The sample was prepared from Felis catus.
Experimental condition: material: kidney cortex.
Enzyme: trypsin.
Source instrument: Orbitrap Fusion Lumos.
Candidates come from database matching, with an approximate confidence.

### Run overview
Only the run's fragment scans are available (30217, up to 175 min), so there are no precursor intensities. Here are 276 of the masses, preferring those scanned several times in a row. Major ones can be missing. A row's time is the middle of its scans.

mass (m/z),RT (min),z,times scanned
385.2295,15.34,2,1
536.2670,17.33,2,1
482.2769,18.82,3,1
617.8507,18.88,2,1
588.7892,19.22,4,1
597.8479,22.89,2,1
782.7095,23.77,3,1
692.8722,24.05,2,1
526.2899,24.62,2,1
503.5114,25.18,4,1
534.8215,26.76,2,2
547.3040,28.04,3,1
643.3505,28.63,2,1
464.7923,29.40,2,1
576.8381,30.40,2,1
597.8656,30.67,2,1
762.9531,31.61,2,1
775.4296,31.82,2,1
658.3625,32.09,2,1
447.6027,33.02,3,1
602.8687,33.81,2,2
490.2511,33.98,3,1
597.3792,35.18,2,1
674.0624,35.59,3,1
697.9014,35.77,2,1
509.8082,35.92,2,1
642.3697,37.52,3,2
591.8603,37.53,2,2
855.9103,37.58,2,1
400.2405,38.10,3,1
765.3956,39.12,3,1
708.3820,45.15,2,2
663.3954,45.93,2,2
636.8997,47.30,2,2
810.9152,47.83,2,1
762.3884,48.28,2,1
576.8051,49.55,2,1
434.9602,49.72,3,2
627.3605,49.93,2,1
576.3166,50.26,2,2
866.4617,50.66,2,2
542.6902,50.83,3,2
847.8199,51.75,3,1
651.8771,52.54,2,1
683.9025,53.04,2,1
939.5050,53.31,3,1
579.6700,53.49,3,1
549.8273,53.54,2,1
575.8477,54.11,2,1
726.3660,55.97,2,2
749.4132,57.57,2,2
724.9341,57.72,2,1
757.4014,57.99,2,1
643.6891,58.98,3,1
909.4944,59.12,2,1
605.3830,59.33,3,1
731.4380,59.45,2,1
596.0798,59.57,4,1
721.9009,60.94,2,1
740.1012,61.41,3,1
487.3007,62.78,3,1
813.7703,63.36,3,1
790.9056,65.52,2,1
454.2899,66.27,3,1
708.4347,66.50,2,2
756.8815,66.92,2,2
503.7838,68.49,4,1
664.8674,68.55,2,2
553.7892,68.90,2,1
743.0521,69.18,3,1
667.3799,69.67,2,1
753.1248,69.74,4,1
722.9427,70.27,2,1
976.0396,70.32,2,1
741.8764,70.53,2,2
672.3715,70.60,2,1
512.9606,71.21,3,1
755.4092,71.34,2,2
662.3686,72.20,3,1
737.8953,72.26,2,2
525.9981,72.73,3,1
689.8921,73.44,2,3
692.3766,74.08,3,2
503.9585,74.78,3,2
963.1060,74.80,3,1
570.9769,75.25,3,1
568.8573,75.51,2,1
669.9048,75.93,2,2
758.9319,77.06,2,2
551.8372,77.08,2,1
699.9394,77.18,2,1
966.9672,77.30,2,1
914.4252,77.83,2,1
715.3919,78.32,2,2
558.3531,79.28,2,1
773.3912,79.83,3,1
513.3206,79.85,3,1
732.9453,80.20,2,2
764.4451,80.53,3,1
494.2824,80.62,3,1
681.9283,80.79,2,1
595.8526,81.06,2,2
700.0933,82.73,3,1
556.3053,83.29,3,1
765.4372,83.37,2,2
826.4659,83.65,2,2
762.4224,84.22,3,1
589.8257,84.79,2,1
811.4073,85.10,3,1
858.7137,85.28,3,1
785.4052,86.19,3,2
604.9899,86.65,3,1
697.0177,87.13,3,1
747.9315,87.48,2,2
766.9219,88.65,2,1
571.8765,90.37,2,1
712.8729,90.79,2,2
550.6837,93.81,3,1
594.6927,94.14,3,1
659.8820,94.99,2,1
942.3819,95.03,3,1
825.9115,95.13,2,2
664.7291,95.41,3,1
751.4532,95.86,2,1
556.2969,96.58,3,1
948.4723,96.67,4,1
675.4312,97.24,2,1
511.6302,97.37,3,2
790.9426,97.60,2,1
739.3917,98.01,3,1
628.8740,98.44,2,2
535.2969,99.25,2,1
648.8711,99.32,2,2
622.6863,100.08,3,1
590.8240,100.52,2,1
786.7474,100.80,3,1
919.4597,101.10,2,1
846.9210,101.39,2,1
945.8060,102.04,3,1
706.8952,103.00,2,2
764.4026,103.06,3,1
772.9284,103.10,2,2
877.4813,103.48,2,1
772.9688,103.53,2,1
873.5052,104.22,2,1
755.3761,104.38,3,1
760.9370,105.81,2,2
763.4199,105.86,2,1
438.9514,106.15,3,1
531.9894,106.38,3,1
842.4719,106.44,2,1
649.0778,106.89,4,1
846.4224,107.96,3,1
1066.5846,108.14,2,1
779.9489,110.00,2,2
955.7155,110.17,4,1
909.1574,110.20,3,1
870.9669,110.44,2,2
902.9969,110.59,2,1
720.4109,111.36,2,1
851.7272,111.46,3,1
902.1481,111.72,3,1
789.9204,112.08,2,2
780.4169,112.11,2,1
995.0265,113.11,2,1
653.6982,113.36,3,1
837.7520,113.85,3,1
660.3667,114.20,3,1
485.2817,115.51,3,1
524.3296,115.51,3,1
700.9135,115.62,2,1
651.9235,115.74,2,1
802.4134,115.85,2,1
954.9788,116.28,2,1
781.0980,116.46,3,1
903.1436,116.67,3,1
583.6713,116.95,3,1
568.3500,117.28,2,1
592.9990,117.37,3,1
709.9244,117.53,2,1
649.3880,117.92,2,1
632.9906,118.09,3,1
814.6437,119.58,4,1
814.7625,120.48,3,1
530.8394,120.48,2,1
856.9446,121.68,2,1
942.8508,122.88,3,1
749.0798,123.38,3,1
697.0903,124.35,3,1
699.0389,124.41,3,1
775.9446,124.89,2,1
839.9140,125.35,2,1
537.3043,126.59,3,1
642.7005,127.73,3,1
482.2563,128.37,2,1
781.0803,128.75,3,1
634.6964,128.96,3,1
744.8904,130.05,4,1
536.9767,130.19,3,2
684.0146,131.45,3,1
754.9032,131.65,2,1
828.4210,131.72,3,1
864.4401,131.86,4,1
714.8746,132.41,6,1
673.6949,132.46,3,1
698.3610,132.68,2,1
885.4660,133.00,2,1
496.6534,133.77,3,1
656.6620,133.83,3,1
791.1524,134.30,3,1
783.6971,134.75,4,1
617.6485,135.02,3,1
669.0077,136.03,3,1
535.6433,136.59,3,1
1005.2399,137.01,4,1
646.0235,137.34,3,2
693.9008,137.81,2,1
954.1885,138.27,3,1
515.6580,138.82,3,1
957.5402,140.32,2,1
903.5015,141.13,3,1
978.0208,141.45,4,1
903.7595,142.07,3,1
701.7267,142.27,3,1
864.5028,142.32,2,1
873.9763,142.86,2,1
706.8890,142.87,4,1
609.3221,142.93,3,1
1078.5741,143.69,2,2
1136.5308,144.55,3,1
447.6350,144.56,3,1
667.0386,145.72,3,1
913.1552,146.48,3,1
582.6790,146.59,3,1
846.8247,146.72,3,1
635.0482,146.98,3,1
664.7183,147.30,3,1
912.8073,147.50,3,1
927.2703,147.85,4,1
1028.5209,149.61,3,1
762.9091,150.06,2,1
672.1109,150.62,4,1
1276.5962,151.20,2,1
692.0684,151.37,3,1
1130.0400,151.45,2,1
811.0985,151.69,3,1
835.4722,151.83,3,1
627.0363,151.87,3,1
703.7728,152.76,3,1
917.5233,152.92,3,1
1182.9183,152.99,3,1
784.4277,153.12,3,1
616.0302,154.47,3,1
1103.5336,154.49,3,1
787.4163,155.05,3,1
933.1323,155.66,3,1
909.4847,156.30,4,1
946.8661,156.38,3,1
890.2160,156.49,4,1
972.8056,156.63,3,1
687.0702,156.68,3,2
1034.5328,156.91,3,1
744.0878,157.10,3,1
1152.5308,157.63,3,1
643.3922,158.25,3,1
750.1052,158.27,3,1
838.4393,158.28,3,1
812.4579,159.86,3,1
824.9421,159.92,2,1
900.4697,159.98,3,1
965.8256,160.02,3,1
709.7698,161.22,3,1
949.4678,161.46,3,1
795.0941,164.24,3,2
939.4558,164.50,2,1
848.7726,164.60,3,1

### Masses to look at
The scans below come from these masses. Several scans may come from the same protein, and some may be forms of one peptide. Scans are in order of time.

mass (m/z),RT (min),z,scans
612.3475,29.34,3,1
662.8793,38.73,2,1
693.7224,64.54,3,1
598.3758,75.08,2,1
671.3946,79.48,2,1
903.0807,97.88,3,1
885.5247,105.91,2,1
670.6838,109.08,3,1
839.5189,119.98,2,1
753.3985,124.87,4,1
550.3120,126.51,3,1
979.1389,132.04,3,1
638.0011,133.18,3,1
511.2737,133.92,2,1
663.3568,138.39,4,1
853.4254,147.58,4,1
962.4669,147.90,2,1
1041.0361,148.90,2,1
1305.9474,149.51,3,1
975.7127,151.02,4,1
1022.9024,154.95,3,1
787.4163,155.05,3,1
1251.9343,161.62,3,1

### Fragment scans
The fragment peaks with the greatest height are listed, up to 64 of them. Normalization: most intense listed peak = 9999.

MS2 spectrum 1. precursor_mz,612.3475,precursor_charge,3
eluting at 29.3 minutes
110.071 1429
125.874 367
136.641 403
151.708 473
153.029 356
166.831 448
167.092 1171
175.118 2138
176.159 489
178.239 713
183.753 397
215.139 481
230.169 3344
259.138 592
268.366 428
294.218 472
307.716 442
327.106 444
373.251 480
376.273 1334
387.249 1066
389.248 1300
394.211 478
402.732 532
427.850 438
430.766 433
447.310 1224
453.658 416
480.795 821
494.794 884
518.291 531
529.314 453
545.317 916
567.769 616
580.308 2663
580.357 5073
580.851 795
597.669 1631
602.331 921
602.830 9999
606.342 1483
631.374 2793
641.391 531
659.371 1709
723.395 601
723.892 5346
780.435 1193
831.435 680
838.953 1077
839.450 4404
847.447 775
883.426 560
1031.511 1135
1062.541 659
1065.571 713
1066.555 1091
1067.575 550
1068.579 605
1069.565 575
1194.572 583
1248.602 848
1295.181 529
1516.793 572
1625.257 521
What each peak is: 175.118 = y1 | 389.248 = y3 | 518.291 = y4 | 631.374 = y5 | 847.447 = y7 | 1062.541 = y9 | 1248.602 = y11 | 294.218 = b1++ | 387.249 = b3++ | 430.766 = b4++ | 494.794 = b5++ | 545.317 = b6++ | 602.830 = b7++ | 659.371 = b8++ | 723.892 = b9++ | 780.435 = b10++ | 259.138 = y2-NH3 | 606.342 = parent-H2O+++ | 215.139 = int IT | 230.169 = whole tag
Possible sequences:
* [TMT6plex]-K[TMT6plex]GESQTDIEITR	near certain

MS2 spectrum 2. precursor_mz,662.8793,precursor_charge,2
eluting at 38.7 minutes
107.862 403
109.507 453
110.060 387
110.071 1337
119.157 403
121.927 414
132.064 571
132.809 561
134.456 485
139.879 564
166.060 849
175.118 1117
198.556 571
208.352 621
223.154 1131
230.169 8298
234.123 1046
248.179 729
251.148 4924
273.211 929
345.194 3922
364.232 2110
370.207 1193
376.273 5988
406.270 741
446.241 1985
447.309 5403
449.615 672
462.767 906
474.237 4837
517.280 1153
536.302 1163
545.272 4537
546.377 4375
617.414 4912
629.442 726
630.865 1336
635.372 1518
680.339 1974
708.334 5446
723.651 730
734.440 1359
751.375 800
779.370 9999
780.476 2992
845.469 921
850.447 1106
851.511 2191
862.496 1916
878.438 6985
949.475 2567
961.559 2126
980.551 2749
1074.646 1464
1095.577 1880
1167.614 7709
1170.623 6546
What each peak is: 376.273 = y1 | 447.309 = y2 | 546.377 = y3 | 617.414 = y4 | 780.476 = y5 | 851.511 = y6 | 980.551 = y7 | 345.194 = b1 | 474.237 = b2 | 545.272 = b3 | 708.334 = b4 | 779.370 = b5 | 878.438 = b6 | 949.475 = b7 | 446.241 = a2 | 517.280 = a3 | 680.339 = a4 | 751.375 = a5 | 850.447 = a6 | 230.169 = whole tag
Possible sequences:
* [TMT6plex]-DEAYAVAK[TMT6plex]	near certain

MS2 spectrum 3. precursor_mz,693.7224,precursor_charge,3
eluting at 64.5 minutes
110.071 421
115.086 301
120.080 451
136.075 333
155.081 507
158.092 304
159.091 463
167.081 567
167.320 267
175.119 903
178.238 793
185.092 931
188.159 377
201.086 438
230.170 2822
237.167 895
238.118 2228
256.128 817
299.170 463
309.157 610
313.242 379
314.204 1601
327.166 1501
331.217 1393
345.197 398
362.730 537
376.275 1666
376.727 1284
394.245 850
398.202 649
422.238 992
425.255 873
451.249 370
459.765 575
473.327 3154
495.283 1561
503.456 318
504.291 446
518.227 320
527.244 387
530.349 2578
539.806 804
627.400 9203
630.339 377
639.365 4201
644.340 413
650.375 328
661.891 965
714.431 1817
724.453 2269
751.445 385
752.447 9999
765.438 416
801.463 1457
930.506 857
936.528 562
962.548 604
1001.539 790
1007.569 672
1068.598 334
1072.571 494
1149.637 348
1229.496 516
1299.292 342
What each peak is: 376.275 = y1 | 473.327 = y2 | 237.167 = y2++ | 530.349 = y3 | 627.400 = y4 | 314.204 = y4++ | 714.431 = y5 | 801.463 = y6 | 930.506 = y7 | 1001.539 = y8 | 1072.571 = y9 | 331.217 = b1 | 639.365 = b4 | 752.447 = b5 | 936.528 = b7 | 1007.569 = b8 | 1149.637 = b10 | 724.453 = a5 | 155.081 = int PG | 167.081 = int PS-H2O | 185.092 = int PS | 201.086 = int AE | 238.118 = int PSA-H2O | 256.128 = int PSA | 309.157 = int PPN | 327.166 = int PSAA | 398.202 = int PSAAA | 422.238 = int PPNI | 527.244 = int PSAAAE | 230.170 = whole tag
Possible sequences:
* [TMT6plex]-TPPNIPSAAAESSPGPK[TMT6plex]	near certain

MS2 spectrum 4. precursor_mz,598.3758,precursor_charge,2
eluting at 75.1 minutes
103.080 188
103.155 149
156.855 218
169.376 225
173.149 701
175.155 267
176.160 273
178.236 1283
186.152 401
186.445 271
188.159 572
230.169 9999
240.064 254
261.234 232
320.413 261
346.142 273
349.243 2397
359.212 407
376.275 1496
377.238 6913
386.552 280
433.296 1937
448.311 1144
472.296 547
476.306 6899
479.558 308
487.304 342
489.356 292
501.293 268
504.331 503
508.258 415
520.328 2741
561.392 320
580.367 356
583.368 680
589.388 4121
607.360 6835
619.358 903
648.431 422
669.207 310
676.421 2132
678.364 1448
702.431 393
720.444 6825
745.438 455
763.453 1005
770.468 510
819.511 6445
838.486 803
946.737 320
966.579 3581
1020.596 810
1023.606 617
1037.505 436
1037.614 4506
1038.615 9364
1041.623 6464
What each peak is: 376.275 = y1 | 433.296 = y2 | 520.328 = y3 | 607.360 = y4 | 720.444 = y5 | 819.511 = y6 | 377.238 = b1 | 476.306 = b2 | 589.388 = b3 | 676.421 = b4 | 763.453 = b5 | 702.431 = y5-H2O | 745.438 = b5-H2O | 349.243 = a1 | 448.311 = a2 | 561.392 = a3 | 648.431 = a4 | 230.169 = whole tag
Possible sequences:
* [TMT6plex]-FVLSSGK[TMT6plex]	near certain

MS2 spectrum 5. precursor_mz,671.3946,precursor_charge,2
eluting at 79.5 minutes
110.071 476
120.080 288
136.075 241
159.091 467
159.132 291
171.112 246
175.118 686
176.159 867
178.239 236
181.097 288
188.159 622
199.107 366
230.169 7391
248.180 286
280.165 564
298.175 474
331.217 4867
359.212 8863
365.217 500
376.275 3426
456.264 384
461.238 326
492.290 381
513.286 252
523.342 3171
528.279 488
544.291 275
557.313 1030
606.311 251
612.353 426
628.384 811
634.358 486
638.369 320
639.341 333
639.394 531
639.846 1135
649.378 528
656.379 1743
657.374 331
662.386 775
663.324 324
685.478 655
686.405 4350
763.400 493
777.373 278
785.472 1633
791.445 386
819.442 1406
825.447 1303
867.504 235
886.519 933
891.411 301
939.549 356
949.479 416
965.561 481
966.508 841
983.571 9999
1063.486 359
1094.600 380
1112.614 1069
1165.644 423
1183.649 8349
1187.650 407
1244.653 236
What each peak is: 376.275 = y1 | 523.342 = y2 | 686.405 = y3 | 785.472 = y4 | 886.519 = y5 | 983.571 = y6 | 492.290 = y6++ | 359.212 = b1 | 456.264 = b2 | 557.313 = b3 | 656.379 = b4 | 819.442 = b5 | 966.508 = b6 | 965.561 = y6-H2O | 638.369 = b4-H2O | 331.217 = a1 | 628.384 = a4 | 791.445 = a5 | 662.386 = parent-H2O++ | 171.112 = int PT-CO | 181.097 = int PT-H2O | 199.107 = int PT | 280.165 = int PTV-H2O | 298.175 = int PTV | 461.238 = int PTVY | 120.080 = imm(F) | 136.075 = imm(Y) | 230.169 = whole tag
Possible sequences:
* [TMT6plex]-EPTVYFK[TMT6plex]	near certain

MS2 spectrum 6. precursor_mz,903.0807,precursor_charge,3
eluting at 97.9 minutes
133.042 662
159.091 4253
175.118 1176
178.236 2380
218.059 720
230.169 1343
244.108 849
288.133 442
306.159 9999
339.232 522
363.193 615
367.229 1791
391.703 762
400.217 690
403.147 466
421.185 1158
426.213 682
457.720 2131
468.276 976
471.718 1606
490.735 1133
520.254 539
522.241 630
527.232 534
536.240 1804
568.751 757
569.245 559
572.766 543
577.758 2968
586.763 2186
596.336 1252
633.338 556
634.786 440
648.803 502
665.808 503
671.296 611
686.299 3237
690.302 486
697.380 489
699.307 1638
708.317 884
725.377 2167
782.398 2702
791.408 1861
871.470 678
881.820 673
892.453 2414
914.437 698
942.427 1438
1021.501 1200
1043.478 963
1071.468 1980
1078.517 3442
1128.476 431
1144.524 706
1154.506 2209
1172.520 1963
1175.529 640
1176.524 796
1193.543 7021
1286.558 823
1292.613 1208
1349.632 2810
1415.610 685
What each peak is: 175.118 = y1 | 306.159 = y2 | 421.185 = y3 | 520.254 = y4 | 633.338 = y5 | 791.408 = y7 | 892.453 = y8 | 1021.501 = y9 | 1078.517 = y10 | 1193.543 = y11 | 1292.613 = y12 | 1349.632 = y13 | 367.229 = b1 | 468.276 = b2 | 596.336 = b3 | 725.377 = b4 | 363.193 = b4++ | 782.398 = b5 | 391.703 = b5++ | 942.427 = b6 | 471.718 = b6++ | 1071.468 = b7 | 536.240 = b7++ | 1172.520 = b8 | 586.763 = b8++ | 1415.610 = b10 | 708.317 = b10++ | 1175.529 = y11-H2O | 1176.524 = y11-NH3 | 527.232 = b7-H2O++ | 1154.506 = b8-H2O | 577.758 = b8-H2O++ | 671.296 = b9-NH3++ | 699.307 = b10-H2O++ | 339.232 = a1 | 697.380 = a4 | 914.437 = a6 | 1043.478 = a7 | 1144.524 = a8 | 218.059 = int GC[Carbamidomethyl] | 244.108 = int WG | 288.133 = int TW | 403.147 = int N[Deamidated]GET | 133.042 = imm(C(cam)) | 159.091 = imm(W) | 230.169 = whole tag
Possible sequences:
* [TMT6plex]-HTQEGC[Carbamidomethyl]ETWGVN[Deamidated]GETGTLVDMR	very likely

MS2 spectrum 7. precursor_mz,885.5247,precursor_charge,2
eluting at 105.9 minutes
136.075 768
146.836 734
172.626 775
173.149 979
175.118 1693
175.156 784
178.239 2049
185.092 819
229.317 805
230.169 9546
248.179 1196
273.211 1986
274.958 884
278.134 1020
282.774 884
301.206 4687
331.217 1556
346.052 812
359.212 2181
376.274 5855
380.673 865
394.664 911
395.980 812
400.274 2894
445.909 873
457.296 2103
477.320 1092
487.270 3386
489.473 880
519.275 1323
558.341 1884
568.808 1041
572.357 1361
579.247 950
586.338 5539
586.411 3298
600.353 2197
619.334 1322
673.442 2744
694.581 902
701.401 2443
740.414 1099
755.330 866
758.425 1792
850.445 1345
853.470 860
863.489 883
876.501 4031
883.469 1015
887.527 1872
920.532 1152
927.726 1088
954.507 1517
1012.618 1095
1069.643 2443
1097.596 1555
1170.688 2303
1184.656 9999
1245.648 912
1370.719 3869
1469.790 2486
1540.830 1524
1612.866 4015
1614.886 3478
What each peak is: 376.274 = y1 | 586.411 = y3 | 673.442 = y4 | 1012.618 = y7 | 1069.643 = y8 | 1170.688 = y9 | 359.212 = b1 | 487.270 = b2 | 600.353 = b3 | 701.401 = b4 | 758.425 = b5 | 1097.596 = b8 | 740.414 = b5-H2O | 331.217 = a1 | 572.357 = a3 | 230.169 = whole tag
Possible sequences:
* [TMT6plex]-EQITGPLESPIK[TMT6plex]	near certain

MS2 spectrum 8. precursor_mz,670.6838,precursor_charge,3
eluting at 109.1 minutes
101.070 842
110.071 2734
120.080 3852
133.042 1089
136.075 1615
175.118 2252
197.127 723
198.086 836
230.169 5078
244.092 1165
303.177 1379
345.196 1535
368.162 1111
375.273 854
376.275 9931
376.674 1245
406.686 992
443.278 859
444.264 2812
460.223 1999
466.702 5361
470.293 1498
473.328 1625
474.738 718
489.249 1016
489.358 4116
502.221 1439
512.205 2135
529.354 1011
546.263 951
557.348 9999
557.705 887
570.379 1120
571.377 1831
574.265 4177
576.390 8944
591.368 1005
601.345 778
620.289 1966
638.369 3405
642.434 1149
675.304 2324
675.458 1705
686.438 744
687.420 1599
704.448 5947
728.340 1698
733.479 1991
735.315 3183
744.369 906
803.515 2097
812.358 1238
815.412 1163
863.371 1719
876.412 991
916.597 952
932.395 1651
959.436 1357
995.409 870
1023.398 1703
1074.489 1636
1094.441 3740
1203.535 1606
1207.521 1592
What each peak is: 376.275 = y1 | 489.358 = y2 | 576.390 = y3 | 704.448 = y4 | 803.515 = y5 | 916.597 = y6 | 638.369 = y9++ | 489.249 = b3 | 620.289 = b4 | 735.315 = b5 | 863.371 = b6 | 1023.398 = b7 | 1094.441 = b8 | 1207.521 = b9 | 686.438 = y4-H2O | 687.420 = y4-NH3 | 995.409 = a7 | 101.070 = imm(Q) | 133.042 = imm(C(cam)) | 230.169 = whole tag
Possible sequences:
* [TMT6plex]-GDSMDQC[Carbamidomethyl]ALVQSIK[TMT6plex]	near certain

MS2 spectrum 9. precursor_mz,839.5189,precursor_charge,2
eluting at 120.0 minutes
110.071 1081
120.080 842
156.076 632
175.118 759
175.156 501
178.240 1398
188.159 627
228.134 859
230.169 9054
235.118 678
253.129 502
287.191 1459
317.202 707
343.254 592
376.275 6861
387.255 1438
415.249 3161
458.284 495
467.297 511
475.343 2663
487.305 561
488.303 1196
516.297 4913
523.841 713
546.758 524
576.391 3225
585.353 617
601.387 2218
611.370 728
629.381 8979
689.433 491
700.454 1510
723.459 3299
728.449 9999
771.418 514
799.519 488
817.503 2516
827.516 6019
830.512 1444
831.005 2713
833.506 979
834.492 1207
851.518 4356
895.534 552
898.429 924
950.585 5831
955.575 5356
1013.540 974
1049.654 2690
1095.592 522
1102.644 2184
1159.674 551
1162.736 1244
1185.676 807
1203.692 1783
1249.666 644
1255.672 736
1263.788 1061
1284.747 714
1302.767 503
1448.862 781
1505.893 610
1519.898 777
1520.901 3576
What each peak is: 376.275 = y1 | 475.343 = y2 | 576.391 = y3 | 723.459 = y4 | 851.518 = y5 | 950.585 = y6 | 1049.654 = y7 | 1162.736 = y8 | 1263.788 = y9 | 287.191 = b1 | 415.249 = b2 | 516.297 = b3 | 629.381 = b4 | 728.449 = b5 | 827.516 = b6 | 955.575 = b7 | 1102.644 = b8 | 1203.692 = b9 | 1302.767 = b10 | 833.506 = y5-H2O | 834.492 = y5-NH3 | 611.370 = b4-H2O | 1185.676 = b9-H2O | 1284.747 = b10-H2O | 387.255 = a2 | 488.303 = a3 | 601.387 = a4 | 700.454 = a5 | 799.519 = a6 | 830.512 = parent-H2O++ | 831.005 = parent-NH3++ | 228.134 = int VQ | 120.080 = imm(F) | 230.169 = whole tag
Possible sequences:
* [TMT6plex]-GQTLVVQFTVK[TMT6plex]	near certain

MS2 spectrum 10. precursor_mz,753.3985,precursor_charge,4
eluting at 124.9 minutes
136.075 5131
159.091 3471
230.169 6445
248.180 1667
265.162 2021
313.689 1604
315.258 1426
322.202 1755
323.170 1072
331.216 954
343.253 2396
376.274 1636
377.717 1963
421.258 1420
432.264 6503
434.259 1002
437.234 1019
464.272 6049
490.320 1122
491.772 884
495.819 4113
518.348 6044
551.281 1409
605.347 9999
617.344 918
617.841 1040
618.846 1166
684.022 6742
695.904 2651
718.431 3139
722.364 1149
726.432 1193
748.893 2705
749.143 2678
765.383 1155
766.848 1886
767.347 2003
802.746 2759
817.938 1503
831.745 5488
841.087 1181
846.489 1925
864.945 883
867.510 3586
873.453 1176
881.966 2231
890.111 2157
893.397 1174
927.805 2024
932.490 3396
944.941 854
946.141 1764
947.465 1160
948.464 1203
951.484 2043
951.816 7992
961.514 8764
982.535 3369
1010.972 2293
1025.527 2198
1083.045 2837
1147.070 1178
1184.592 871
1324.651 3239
What each peak is: 376.274 = y1 | 518.348 = y3 | 495.819 = y5++ | 421.258 = y7+++ | 695.904 = y8++ | 464.272 = y8+++ | 817.938 = y10++ | 881.966 = y11++ | 932.490 = y12++ | 1025.527 = y13++ | 684.022 = y13+++ | 1083.045 = y14++ | 722.364 = y14+++ | 1147.070 = y15++ | 802.746 = y16+++ | 841.087 = y17+++ | 890.111 = y18+++ | 343.253 = b1 | 490.320 = b2 | 605.347 = b3 | 718.431 = b4 | 846.489 = b5 | 961.514 = b6 | 1010.972 = b14++ | 831.745 = b16+++ | 873.453 = y11-NH3++ | 944.941 = b13-NH3++ | 315.258 = a1 | 748.893 = parent-H2O++++ | 749.143 = parent-NH3++++ | 159.091 = imm(W) | 230.169 = whole tag
Possible sequences:
* [TMT6plex]-IFDLQDWTQEDERDK[TMT6plex]DAAK[TMT6plex]	near certain

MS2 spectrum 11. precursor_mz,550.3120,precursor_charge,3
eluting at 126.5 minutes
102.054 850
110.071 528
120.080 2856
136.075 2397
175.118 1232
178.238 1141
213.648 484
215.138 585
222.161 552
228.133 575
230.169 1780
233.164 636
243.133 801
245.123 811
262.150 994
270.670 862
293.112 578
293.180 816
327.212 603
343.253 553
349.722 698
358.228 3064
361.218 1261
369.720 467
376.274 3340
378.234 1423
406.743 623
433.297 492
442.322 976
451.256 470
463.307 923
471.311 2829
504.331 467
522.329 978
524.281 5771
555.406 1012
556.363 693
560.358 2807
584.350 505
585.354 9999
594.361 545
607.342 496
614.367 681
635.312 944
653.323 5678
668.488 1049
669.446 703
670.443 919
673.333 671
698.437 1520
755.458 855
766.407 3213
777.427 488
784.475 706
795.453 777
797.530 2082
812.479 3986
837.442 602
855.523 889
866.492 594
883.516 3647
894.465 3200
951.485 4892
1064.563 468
What each peak is: 175.118 = y1 | 262.150 = y2 | 361.218 = y3 | 524.281 = y4 | 653.323 = y5 | 766.407 = y6 | 837.442 = y7 | 894.465 = y8 | 951.485 = y9 | 1064.563 = y10 | 358.228 = b1 | 471.311 = b2 | 585.354 = b3 | 698.437 = b4 | 755.458 = b5 | 812.479 = b6 | 883.516 = b7 | 245.123 = y2-NH3 | 635.312 = y5-H2O | 795.453 = b6-NH3 | 866.492 = b7-NH3 | 670.443 = a4 | 855.523 = a7 | 215.138 = int LE-CO | 228.133 = int IN | 243.133 = int LE | 293.112 = int EY | 102.054 = imm(E) | 136.075 = imm(Y) | 230.169 = whole tag
Possible sequences:
* [TMT6plex]-QINIGGALEYVSR	near certain
Probable co-eluting peptide: [TMT6plex]-IVILEYQPSK[TMT6plex] [z=3] - 376.274 = y1 | 442.322 = b2 | 463.307 = y2 | 555.406 = b3 | 560.358 = y3 | 668.488 = b4 | 797.530 = b5

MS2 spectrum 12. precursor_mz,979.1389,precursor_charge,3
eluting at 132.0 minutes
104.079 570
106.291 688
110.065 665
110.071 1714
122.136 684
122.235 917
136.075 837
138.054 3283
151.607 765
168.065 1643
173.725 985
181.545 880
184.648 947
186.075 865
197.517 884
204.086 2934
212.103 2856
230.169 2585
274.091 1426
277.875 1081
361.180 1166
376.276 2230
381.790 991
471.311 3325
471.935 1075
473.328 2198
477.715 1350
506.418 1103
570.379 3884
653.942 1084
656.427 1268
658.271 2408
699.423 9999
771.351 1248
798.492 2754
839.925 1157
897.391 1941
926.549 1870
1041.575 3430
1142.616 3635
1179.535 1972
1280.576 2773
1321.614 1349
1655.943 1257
What each peak is: 361.180 = y3 | 658.271 = y5 | 771.351 = y6 | 1179.535 = y9 | 1280.576 = y10 | 897.391 = y15++ | 471.311 = b3 | 570.379 = b4 | 699.423 = b5 | 798.492 = b6 | 926.549 = b7 | 1041.575 = b8 | 1142.616 = b9 | 212.103 = int PN | 110.071 = imm(H) | 230.169 = whole tag
Possible sequences:
* [TMT6plex]-GIAVEVQDTPNAC[Carbamidomethyl]ATFNFLC[Carbamidomethyl]HEGR	near certain

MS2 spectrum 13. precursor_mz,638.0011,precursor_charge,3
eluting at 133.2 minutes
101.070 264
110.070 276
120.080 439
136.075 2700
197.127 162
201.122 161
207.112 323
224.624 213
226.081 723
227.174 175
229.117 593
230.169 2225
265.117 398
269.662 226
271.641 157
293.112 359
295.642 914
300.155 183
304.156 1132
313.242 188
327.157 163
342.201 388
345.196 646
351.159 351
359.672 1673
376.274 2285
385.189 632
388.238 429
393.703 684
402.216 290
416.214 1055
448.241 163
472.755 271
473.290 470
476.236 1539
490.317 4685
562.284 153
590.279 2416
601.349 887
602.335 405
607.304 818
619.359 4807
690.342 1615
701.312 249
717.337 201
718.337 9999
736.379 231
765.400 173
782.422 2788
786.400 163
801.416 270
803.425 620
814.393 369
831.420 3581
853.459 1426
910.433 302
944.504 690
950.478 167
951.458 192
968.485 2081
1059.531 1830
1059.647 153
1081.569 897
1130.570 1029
What each peak is: 376.274 = y1 | 490.317 = y2 | 619.359 = y3 | 782.422 = y4 | 853.459 = y5 | 968.485 = y6 | 1081.569 = y7 | 345.196 = b1 | 476.236 = b2 | 590.279 = b3 | 718.337 = b4 | 831.420 = b5 | 944.504 = b6 | 1059.531 = b7 | 1130.570 = b8 | 473.290 = y2-NH3 | 601.349 = y3-H2O | 602.335 = y3-NH3 | 765.400 = y4-NH3 | 950.478 = y6-H2O | 951.458 = y6-NH3 | 701.312 = b4-NH3 | 814.393 = b5-NH3 | 448.241 = a2 | 562.284 = a3 | 690.342 = a4 | 803.425 = a5 | 201.122 = int LD-CO | 227.174 = int IL | 229.117 = int LD | 265.117 = int YE-CO | 293.112 = int YE | 300.155 = int LDA | 342.201 = int ILD | 101.070 = imm(Q) | 136.075 = imm(Y) | 230.169 = whole tag
Possible sequences:
* [TMT6plex]-DMNQILDAYENK[TMT6plex]	near certain

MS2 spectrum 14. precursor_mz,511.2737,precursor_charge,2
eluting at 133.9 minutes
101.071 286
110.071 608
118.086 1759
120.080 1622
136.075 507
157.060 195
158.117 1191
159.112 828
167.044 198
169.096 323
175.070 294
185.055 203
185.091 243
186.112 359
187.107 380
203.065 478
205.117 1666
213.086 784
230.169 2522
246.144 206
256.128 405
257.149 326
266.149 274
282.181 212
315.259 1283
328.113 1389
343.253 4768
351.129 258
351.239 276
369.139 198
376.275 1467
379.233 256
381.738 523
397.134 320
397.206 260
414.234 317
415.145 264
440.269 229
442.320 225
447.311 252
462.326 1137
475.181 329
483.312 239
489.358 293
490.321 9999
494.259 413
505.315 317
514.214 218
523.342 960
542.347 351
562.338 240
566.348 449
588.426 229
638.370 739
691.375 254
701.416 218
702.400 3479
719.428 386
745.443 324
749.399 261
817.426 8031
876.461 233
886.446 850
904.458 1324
What each peak is: 118.086 = y1 | 205.117 = y2 | 343.253 = b1 | 490.321 = b2 | 702.400 = b4 | 817.426 = b5 | 904.458 = b6 | 187.107 = y2-H2O | 514.214 = y5-H2O | 886.446 = b6-H2O | 315.259 = a1 | 462.326 = a2 | 876.461 = a6 | 175.070 = int DS-CO | 185.055 = int DS-H2O | 185.091 = int PD-CO | 203.065 = int DS | 213.086 = int PD | 328.113 = int PDD | 415.145 = int PDDS | 475.181 = int FPDD | 120.080 = imm(F) | 230.169 = whole tag
Possible sequences:
* [TMT6plex]-LFPDDSV	very likely

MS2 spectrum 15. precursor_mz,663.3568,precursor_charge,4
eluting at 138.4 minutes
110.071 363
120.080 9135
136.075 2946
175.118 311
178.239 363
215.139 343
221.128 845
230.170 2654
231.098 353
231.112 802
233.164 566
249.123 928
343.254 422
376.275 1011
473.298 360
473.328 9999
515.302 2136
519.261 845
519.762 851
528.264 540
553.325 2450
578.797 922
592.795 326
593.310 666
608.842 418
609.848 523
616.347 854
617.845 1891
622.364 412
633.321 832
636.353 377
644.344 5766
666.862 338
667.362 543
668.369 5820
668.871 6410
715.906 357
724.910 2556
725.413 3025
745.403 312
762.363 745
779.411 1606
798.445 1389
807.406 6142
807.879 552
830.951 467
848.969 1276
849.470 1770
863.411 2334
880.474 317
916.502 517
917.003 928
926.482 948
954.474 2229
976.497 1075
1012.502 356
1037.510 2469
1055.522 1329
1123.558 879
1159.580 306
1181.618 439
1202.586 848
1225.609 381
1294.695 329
What each peak is: 376.275 = y1 | 473.328 = y2 | 553.325 = y5++ | 617.845 = y6++ | 668.369 = y7++ | 724.910 = y8++ | 798.445 = y9++ | 848.969 = y10++ | 343.254 = b1 | 515.302 = b3 | 644.344 = b4 | 807.406 = b5 | 954.474 = b6 | 1055.522 = b7 | 1202.586 = b8 | 608.842 = y6-H2O++ | 715.906 = y8-H2O++ | 1037.510 = b7-H2O | 616.347 = a4 | 779.411 = a5 | 926.482 = a6 | 215.139 = int IT | 221.128 = int FT-CO | 231.098 = int TE | 231.112 = int FT-H2O | 249.123 = int FT | 633.321 = int C[Carbamidomethyl]K[TMT6plex]D | 762.363 = int EC[Carbamidomethyl]K[TMT6plex]D | 120.080 = imm(F) | 136.075 = imm(Y) | 230.170 = whole tag | 668.871 = y7++ 13C | 725.413 = y8++ 13C | 849.470 = y10++ 13C
Possible sequences:
* [TMT6plex]-IGDEYFTFITEC[Carbamidomethyl]K[TMT6plex]DPK[TMT6plex]	near certain

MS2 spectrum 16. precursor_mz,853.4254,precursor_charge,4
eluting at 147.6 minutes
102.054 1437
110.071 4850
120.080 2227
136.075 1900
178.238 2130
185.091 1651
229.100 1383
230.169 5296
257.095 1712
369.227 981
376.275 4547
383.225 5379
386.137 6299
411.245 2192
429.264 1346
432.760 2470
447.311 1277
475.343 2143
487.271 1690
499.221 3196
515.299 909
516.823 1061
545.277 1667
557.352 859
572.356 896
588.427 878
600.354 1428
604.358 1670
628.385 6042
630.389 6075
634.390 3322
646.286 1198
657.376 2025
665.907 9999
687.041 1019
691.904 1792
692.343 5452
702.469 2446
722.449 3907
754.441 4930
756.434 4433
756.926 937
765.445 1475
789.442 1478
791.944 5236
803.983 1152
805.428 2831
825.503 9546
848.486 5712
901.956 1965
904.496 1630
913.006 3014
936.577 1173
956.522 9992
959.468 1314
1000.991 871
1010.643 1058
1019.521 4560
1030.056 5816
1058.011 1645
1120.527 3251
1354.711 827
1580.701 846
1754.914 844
What each peak is: 411.245 = y3 | 604.358 = y8++ | 901.956 = y13++ | 959.468 = y14++ | 545.277 = b3 | 692.343 = b4 | 805.428 = b5 | 904.496 = b6 | 1019.521 = b7 | 102.054 = imm(E) | 110.071 = imm(H) | 120.080 = imm(F) | 136.075 = imm(Y) | 230.169 = whole tag
Possible sequences:
* [TMT6plex]-AEDFIVDVINM[Oxidation]DYGMEDK[TMT6plex]NPIDHVR picked at isotope +1	very likely

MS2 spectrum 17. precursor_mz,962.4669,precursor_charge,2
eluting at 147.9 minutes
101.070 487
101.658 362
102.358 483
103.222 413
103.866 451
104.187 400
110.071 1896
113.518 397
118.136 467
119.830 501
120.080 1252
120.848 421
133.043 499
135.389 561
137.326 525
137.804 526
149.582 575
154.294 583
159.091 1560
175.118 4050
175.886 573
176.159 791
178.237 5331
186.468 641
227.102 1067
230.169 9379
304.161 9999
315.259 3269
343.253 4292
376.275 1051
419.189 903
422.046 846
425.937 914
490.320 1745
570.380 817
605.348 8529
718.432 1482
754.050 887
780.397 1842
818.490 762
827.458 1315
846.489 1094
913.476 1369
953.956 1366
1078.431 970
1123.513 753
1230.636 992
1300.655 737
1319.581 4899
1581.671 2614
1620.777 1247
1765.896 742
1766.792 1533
Compared with scan 10, the neutral mass is about 1086.65 Da lighter. The peaks in common include that scan's b1, b2, b3, b4 and b5.
What each peak is: 175.118 = y1 | 304.161 = y2 | 419.189 = y3 | 1078.431 = y8 | 1319.581 = y10 | 1581.671 = y12 | 343.253 = b1 | 490.320 = b2 | 605.348 = b3 | 718.432 = b4 | 846.489 = b5 | 1620.777 = b11 | 1230.636 = b8-H2O | 315.259 = a1 | 818.490 = a5 | 953.956 = parent-NH3++ | 101.070 = imm(Q) | 120.080 = imm(F) | 159.091 = imm(W) | 230.169 = whole tag
Possible sequences:
* [TMT6plex]-IFDLQDWTQEDER	near certain

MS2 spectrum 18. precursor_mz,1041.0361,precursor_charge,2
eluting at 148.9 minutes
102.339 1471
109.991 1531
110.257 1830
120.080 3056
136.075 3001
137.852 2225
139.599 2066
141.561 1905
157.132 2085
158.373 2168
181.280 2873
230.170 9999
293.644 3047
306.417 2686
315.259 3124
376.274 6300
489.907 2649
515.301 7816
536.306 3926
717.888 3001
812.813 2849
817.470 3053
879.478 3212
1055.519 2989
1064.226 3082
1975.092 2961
Against scan 15, the neutral mass is about 569.34 Da lighter. Shared peaks include that scan's b3, b7 and y1.
What each peak is: 376.274 = y1 | 536.306 = y2 | 879.478 = y5 | 515.301 = b3 | 1055.519 = b7 | 315.259 = a1 | 120.080 = imm(F) | 136.075 = imm(Y) | 230.170 = whole tag
Possible sequences:
* [TMT6plex]-IGDEYFTFITEC[Carbamidomethyl]K[TMT6plex]	very likely

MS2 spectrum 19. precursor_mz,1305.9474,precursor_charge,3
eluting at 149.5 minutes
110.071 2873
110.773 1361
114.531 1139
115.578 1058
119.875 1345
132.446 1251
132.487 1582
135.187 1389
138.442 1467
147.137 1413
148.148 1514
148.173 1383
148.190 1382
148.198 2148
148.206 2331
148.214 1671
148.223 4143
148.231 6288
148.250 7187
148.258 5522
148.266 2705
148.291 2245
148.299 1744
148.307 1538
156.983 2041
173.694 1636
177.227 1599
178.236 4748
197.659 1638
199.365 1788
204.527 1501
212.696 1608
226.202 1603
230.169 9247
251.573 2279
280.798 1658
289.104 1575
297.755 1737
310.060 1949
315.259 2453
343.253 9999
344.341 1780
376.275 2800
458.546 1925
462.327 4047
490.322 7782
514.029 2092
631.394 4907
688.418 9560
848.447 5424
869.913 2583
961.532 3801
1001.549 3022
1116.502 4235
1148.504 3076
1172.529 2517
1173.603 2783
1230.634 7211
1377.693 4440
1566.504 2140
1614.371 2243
What each peak is: 376.275 = y1 | 631.394 = y4 | 688.418 = y5 | 848.447 = y6 | 961.532 = y7 | 1173.603 = y9 | 1377.693 = y11 | 343.253 = b1 | 490.322 = b2 | 1001.549 = b7 | 315.259 = a1 | 462.327 = a2 | 110.071 = imm(H) | 230.169 = whole tag
Possible sequences:
* [TMT6plex]-LFPEGLDQTDM[Oxidation]HGDSEYNIMFGPDIC[Carbamidomethyl]GPGTK[TMT6plex]	toss-up
* [TMT6plex]-LFPEGLDQTDMHGDSEYNIM[Oxidation]FGPDIC[Carbamidomethyl]GPGTK[TMT6plex]	long shot

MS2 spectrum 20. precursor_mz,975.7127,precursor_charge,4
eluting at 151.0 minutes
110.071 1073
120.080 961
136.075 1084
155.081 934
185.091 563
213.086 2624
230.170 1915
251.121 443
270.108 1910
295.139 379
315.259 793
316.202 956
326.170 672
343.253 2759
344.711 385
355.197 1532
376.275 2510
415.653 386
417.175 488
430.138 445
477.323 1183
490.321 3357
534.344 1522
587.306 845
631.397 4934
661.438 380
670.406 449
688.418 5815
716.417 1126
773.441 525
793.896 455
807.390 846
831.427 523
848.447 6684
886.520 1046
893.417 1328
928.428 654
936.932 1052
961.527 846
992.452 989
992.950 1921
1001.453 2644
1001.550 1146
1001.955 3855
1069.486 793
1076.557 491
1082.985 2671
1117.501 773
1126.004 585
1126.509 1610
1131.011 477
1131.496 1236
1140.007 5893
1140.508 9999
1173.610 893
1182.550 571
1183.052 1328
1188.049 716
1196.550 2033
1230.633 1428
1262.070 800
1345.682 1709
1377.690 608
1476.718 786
What each peak is: 376.275 = y1 | 477.323 = y2 | 534.344 = y3 | 631.397 = y4 | 316.202 = y4++ | 688.418 = y5 | 344.711 = y5++ | 848.447 = y6 | 961.527 = y7 | 1076.557 = y8 | 1173.610 = y9 | 587.306 = y9++ | 1377.690 = y11 | 343.253 = b1 | 490.321 = b2 | 716.417 = b4 | 773.441 = b5 | 886.520 = b6 | 1001.550 = b7 | 1345.682 = b10 | 1476.718 = b11 | 807.390 = b12++ | 893.417 = b14++ | 936.932 = b15++ | 1001.453 = b16++ | 1082.985 = b17++ | 1140.007 = b18++ | 1196.550 = b19++ | 1262.070 = b20++ | 670.406 = y5-H2O | 831.427 = y6-NH3 | 928.428 = b15-NH3++ | 992.452 = b16-H2O++ | 992.950 = b16-NH3++ | 1131.011 = b18-H2O++ | 1131.496 = b18-NH3++ | 315.259 = a1 | 155.081 = int GP | 185.091 = int PD-CO | 213.086 = int PD | 270.108 = int GPD | 326.170 = int PDI | 417.175 = int FGPD | 110.071 = imm(H) | 120.080 = imm(F) | 136.075 = imm(Y) | 230.170 = whole tag | 1001.955 = b16++ 13C | 1140.508 = b18++ 13C
Possible sequences:
* [TMT6plex]-LFPEGLDQTDMHGDSEYNIMFGPDIC[Carbamidomethyl]GPGTK[TMT6plex]	near certain

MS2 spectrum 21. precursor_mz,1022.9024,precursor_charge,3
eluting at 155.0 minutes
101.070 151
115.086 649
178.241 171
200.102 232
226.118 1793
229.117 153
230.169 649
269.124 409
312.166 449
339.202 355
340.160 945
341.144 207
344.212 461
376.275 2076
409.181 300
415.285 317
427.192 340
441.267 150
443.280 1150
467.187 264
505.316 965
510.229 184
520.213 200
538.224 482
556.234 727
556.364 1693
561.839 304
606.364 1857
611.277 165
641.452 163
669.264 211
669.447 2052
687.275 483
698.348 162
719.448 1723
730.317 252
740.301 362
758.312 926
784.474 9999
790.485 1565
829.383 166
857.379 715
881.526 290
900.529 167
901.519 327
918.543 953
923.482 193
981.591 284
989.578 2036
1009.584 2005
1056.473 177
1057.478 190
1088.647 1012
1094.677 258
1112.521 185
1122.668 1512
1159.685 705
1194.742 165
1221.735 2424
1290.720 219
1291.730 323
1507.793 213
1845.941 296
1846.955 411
What each peak is: 376.275 = y1 | 505.316 = y2 | 606.364 = y3 | 719.448 = y4 | 790.485 = y5 | 918.543 = y6 | 989.578 = y7 | 1088.647 = y8 | 1159.685 = y9 | 1290.720 = y10 | 1845.941 = y17 | 923.482 = y17++ | 344.212 = b1 | 443.280 = b2 | 556.364 = b3 | 669.447 = b4 | 784.474 = b5 | 881.526 = b6 | 1009.584 = b7 | 1122.668 = b8 | 1221.735 = b9 | 900.529 = y6-H2O | 901.519 = y6-NH3 | 415.285 = a2 | 641.452 = a4 | 981.591 = a7 | 1094.677 = a8 | 200.102 = int AQ | 226.118 = int PQ | 229.117 = int LD | 269.124 = int PGGG | 339.202 = int PQL | 340.160 = int PGGGA | 341.144 = int DPQ | 427.192 = int PGGGAS | 441.267 = int VLLD | 101.070 = imm(Q) | 230.169 = whole tag | 1291.730 = y10 13C | 1846.955 = y17 13C
Possible sequences:
* [TMT6plex]-NVLLDPQLVPGGGASEMAVAQALTEK[TMT6plex]	near certain

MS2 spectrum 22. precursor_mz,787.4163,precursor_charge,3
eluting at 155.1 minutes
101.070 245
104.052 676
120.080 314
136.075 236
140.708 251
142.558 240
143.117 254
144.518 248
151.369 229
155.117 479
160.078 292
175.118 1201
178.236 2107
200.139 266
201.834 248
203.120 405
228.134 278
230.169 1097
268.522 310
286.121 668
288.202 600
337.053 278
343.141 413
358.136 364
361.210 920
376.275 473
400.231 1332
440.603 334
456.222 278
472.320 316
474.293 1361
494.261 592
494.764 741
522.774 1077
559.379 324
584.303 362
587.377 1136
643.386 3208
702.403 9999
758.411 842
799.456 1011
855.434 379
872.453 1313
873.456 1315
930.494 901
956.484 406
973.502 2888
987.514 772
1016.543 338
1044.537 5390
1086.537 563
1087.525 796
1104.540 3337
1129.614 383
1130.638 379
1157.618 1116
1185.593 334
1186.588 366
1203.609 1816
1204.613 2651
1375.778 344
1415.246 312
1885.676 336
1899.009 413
What each peak is: 175.118 = y1 | 288.202 = y2 | 472.320 = y4 | 643.386 = y6 | 758.411 = y7 | 872.453 = y8 | 973.502 = y9 | 1104.540 = y10 | 1203.609 = y11 | 361.210 = b1 | 474.293 = b2 | 587.377 = b3 | 702.403 = b4 | 799.456 = b5 | 930.494 = b6 | 987.514 = b7 | 1044.537 = b8 | 1157.618 = b9 | 855.434 = y8-NH3 | 1086.537 = y10-H2O | 1087.525 = y10-NH3 | 1185.593 = y11-H2O | 1186.588 = y11-NH3 | 559.379 = a3 | 1016.543 = a8 | 228.134 = int GGI | 286.121 = int PMG | 343.141 = int PMGG | 358.136 = int DGNA | 456.222 = int PMGGI | 104.052 = imm(M) | 230.169 = whole tag | 873.456 = y8 13C | 1204.613 = y11 13C
Possible sequences:
* [TMT6plex]-MLLDPMGGIVMTNDGNAILR	near certain

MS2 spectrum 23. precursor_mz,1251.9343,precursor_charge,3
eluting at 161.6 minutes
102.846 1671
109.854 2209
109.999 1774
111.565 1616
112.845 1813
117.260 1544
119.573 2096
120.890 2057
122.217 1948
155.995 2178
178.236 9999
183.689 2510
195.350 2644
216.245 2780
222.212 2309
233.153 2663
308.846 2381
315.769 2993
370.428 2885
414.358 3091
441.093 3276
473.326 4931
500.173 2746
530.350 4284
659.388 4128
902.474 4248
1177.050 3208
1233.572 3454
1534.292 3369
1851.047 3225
What each peak is: 473.326 = y2 | 530.350 = y3 | 659.388 = y4 | 902.474 = b7 | 1233.572 = b10
Possible sequences:
* [TMT6plex]-ATDGSLQSEDWTLNMEIC[Carbamidomethyl]DIINETEEGPK[TMT6plex]	toss-up

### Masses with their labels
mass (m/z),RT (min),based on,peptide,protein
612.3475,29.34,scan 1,[TMT6plex]-K[TMT6plex]GESQTDIEITR,CCT3
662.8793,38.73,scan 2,[TMT6plex]-DEAYAVAK[TMT6plex],SUCLA2
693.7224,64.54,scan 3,[TMT6plex]-TPPNIPSAAAESSPGPK[TMT6plex],SAMHD1
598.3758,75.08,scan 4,[TMT6plex]-FVLSSGK[TMT6plex],CALR
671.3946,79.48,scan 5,[TMT6plex]-EPTVYFK[TMT6plex],CALR
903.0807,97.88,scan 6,[TMT6plex]-HTQEGC[Carbamidomethyl]ETWGVN[Deamidated]GETGTLVDMR,CCT3
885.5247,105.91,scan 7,[TMT6plex]-EQITGPLESPIK[TMT6plex],SAMHD1
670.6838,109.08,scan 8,[TMT6plex]-GDSMDQC[Carbamidomethyl]ALVQSIK[TMT6plex],COL6A3
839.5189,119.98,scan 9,[TMT6plex]-GQTLVVQFTVK[TMT6plex],CALR
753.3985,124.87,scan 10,[TMT6plex]-IFDLQDWTQEDERDK[TMT6plex]DAAK[TMT6plex],SUCLA2
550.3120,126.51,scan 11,[TMT6plex]-QINIGGALEYVSR,COL6A3
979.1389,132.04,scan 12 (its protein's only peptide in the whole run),[TMT6plex]-GIAVEVQDTPNAC[Carbamidomethyl]ATFNFLC[Carbamidomethyl]HEGR,NDUFAF3 (rests on one peptide)
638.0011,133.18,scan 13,[TMT6plex]-DMNQILDAYENK[TMT6plex],WARS1
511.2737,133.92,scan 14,[TMT6plex]-LFPDDSV,SAMHD1
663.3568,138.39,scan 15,[TMT6plex]-IGDEYFTFITEC[Carbamidomethyl]K[TMT6plex]DPK[TMT6plex],CCT3
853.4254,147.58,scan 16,[TMT6plex]-AEDFIVDVINM[Oxidation]DYGMEDK[TMT6plex]NPIDHVR picked at isotope +1,SAMHD1
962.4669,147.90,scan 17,[TMT6plex]-IFDLQDWTQEDER,SUCLA2
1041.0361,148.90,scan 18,[TMT6plex]-IGDEYFTFITEC[Carbamidomethyl]K[TMT6plex],CCT3
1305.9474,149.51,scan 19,[TMT6plex]-LFPEGLDQTDM[Oxidation]HGDSEYNIMFGPDIC[Carbamidomethyl]GPGTK[TMT6plex] (site uncertain),CALR
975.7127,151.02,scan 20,[TMT6plex]-LFPEGLDQTDMHGDSEYNIMFGPDIC[Carbamidomethyl]GPGTK[TMT6plex],CALR
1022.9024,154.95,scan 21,[TMT6plex]-NVLLDPQLVPGGGASEMAVAQALTEK[TMT6plex],CCT3
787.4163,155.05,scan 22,[TMT6plex]-MLLDPMGGIVMTNDGNAILR,CCT3
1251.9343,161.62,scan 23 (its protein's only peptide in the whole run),[TMT6plex]-ATDGSLQSEDWTLNMEIC[Carbamidomethyl]DIINETEEGPK[TMT6plex] (uncertain),"TOM1L2, if the peptide is right (rests on one peptide)"

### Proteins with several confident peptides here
- Scans 1, 6, 15, 18, 21 and 22: 6 peptides of T-complex protein 1 subunit gamma (CCT3, A0ABI7XF76). These scans cover residues 49-68, 249-260, 355-370, 400-425 and 470-491 of its 545 residues.
- Scans 2, 10 and 17: 3 peptides of Succinate--CoA ligase [ADP-forming] subunit beta, mitochondrial (SUCLA2, A0ABI7ZC75). These scans cover residues 85-92 and 292-310 of its 467 residues.
- Scans 3, 7, 14 and 16: 4 peptides of Deoxynucleoside triphosphate triphosphohydrolase SAMHD1 (SAMHD1, M3WHZ0). These scans cover residues 21-37, 270-281, 496-520 and 621-627 of its 627 residues.
- Scans 4, 5, 9, 19 and 20: 4 peptides of Calreticulin (CALR, A0ABI8ARZ6). These scans cover residues 18-24, 49-55, 88-98 and 112-142 of its 417 residues.
- Scans 8 and 11: 2 peptides of Collagen type VI alpha 3 chain (COL6A3, A0ABI7X184). These scans cover residues 1103-1115 and 2165-2178 of its 2972 residues.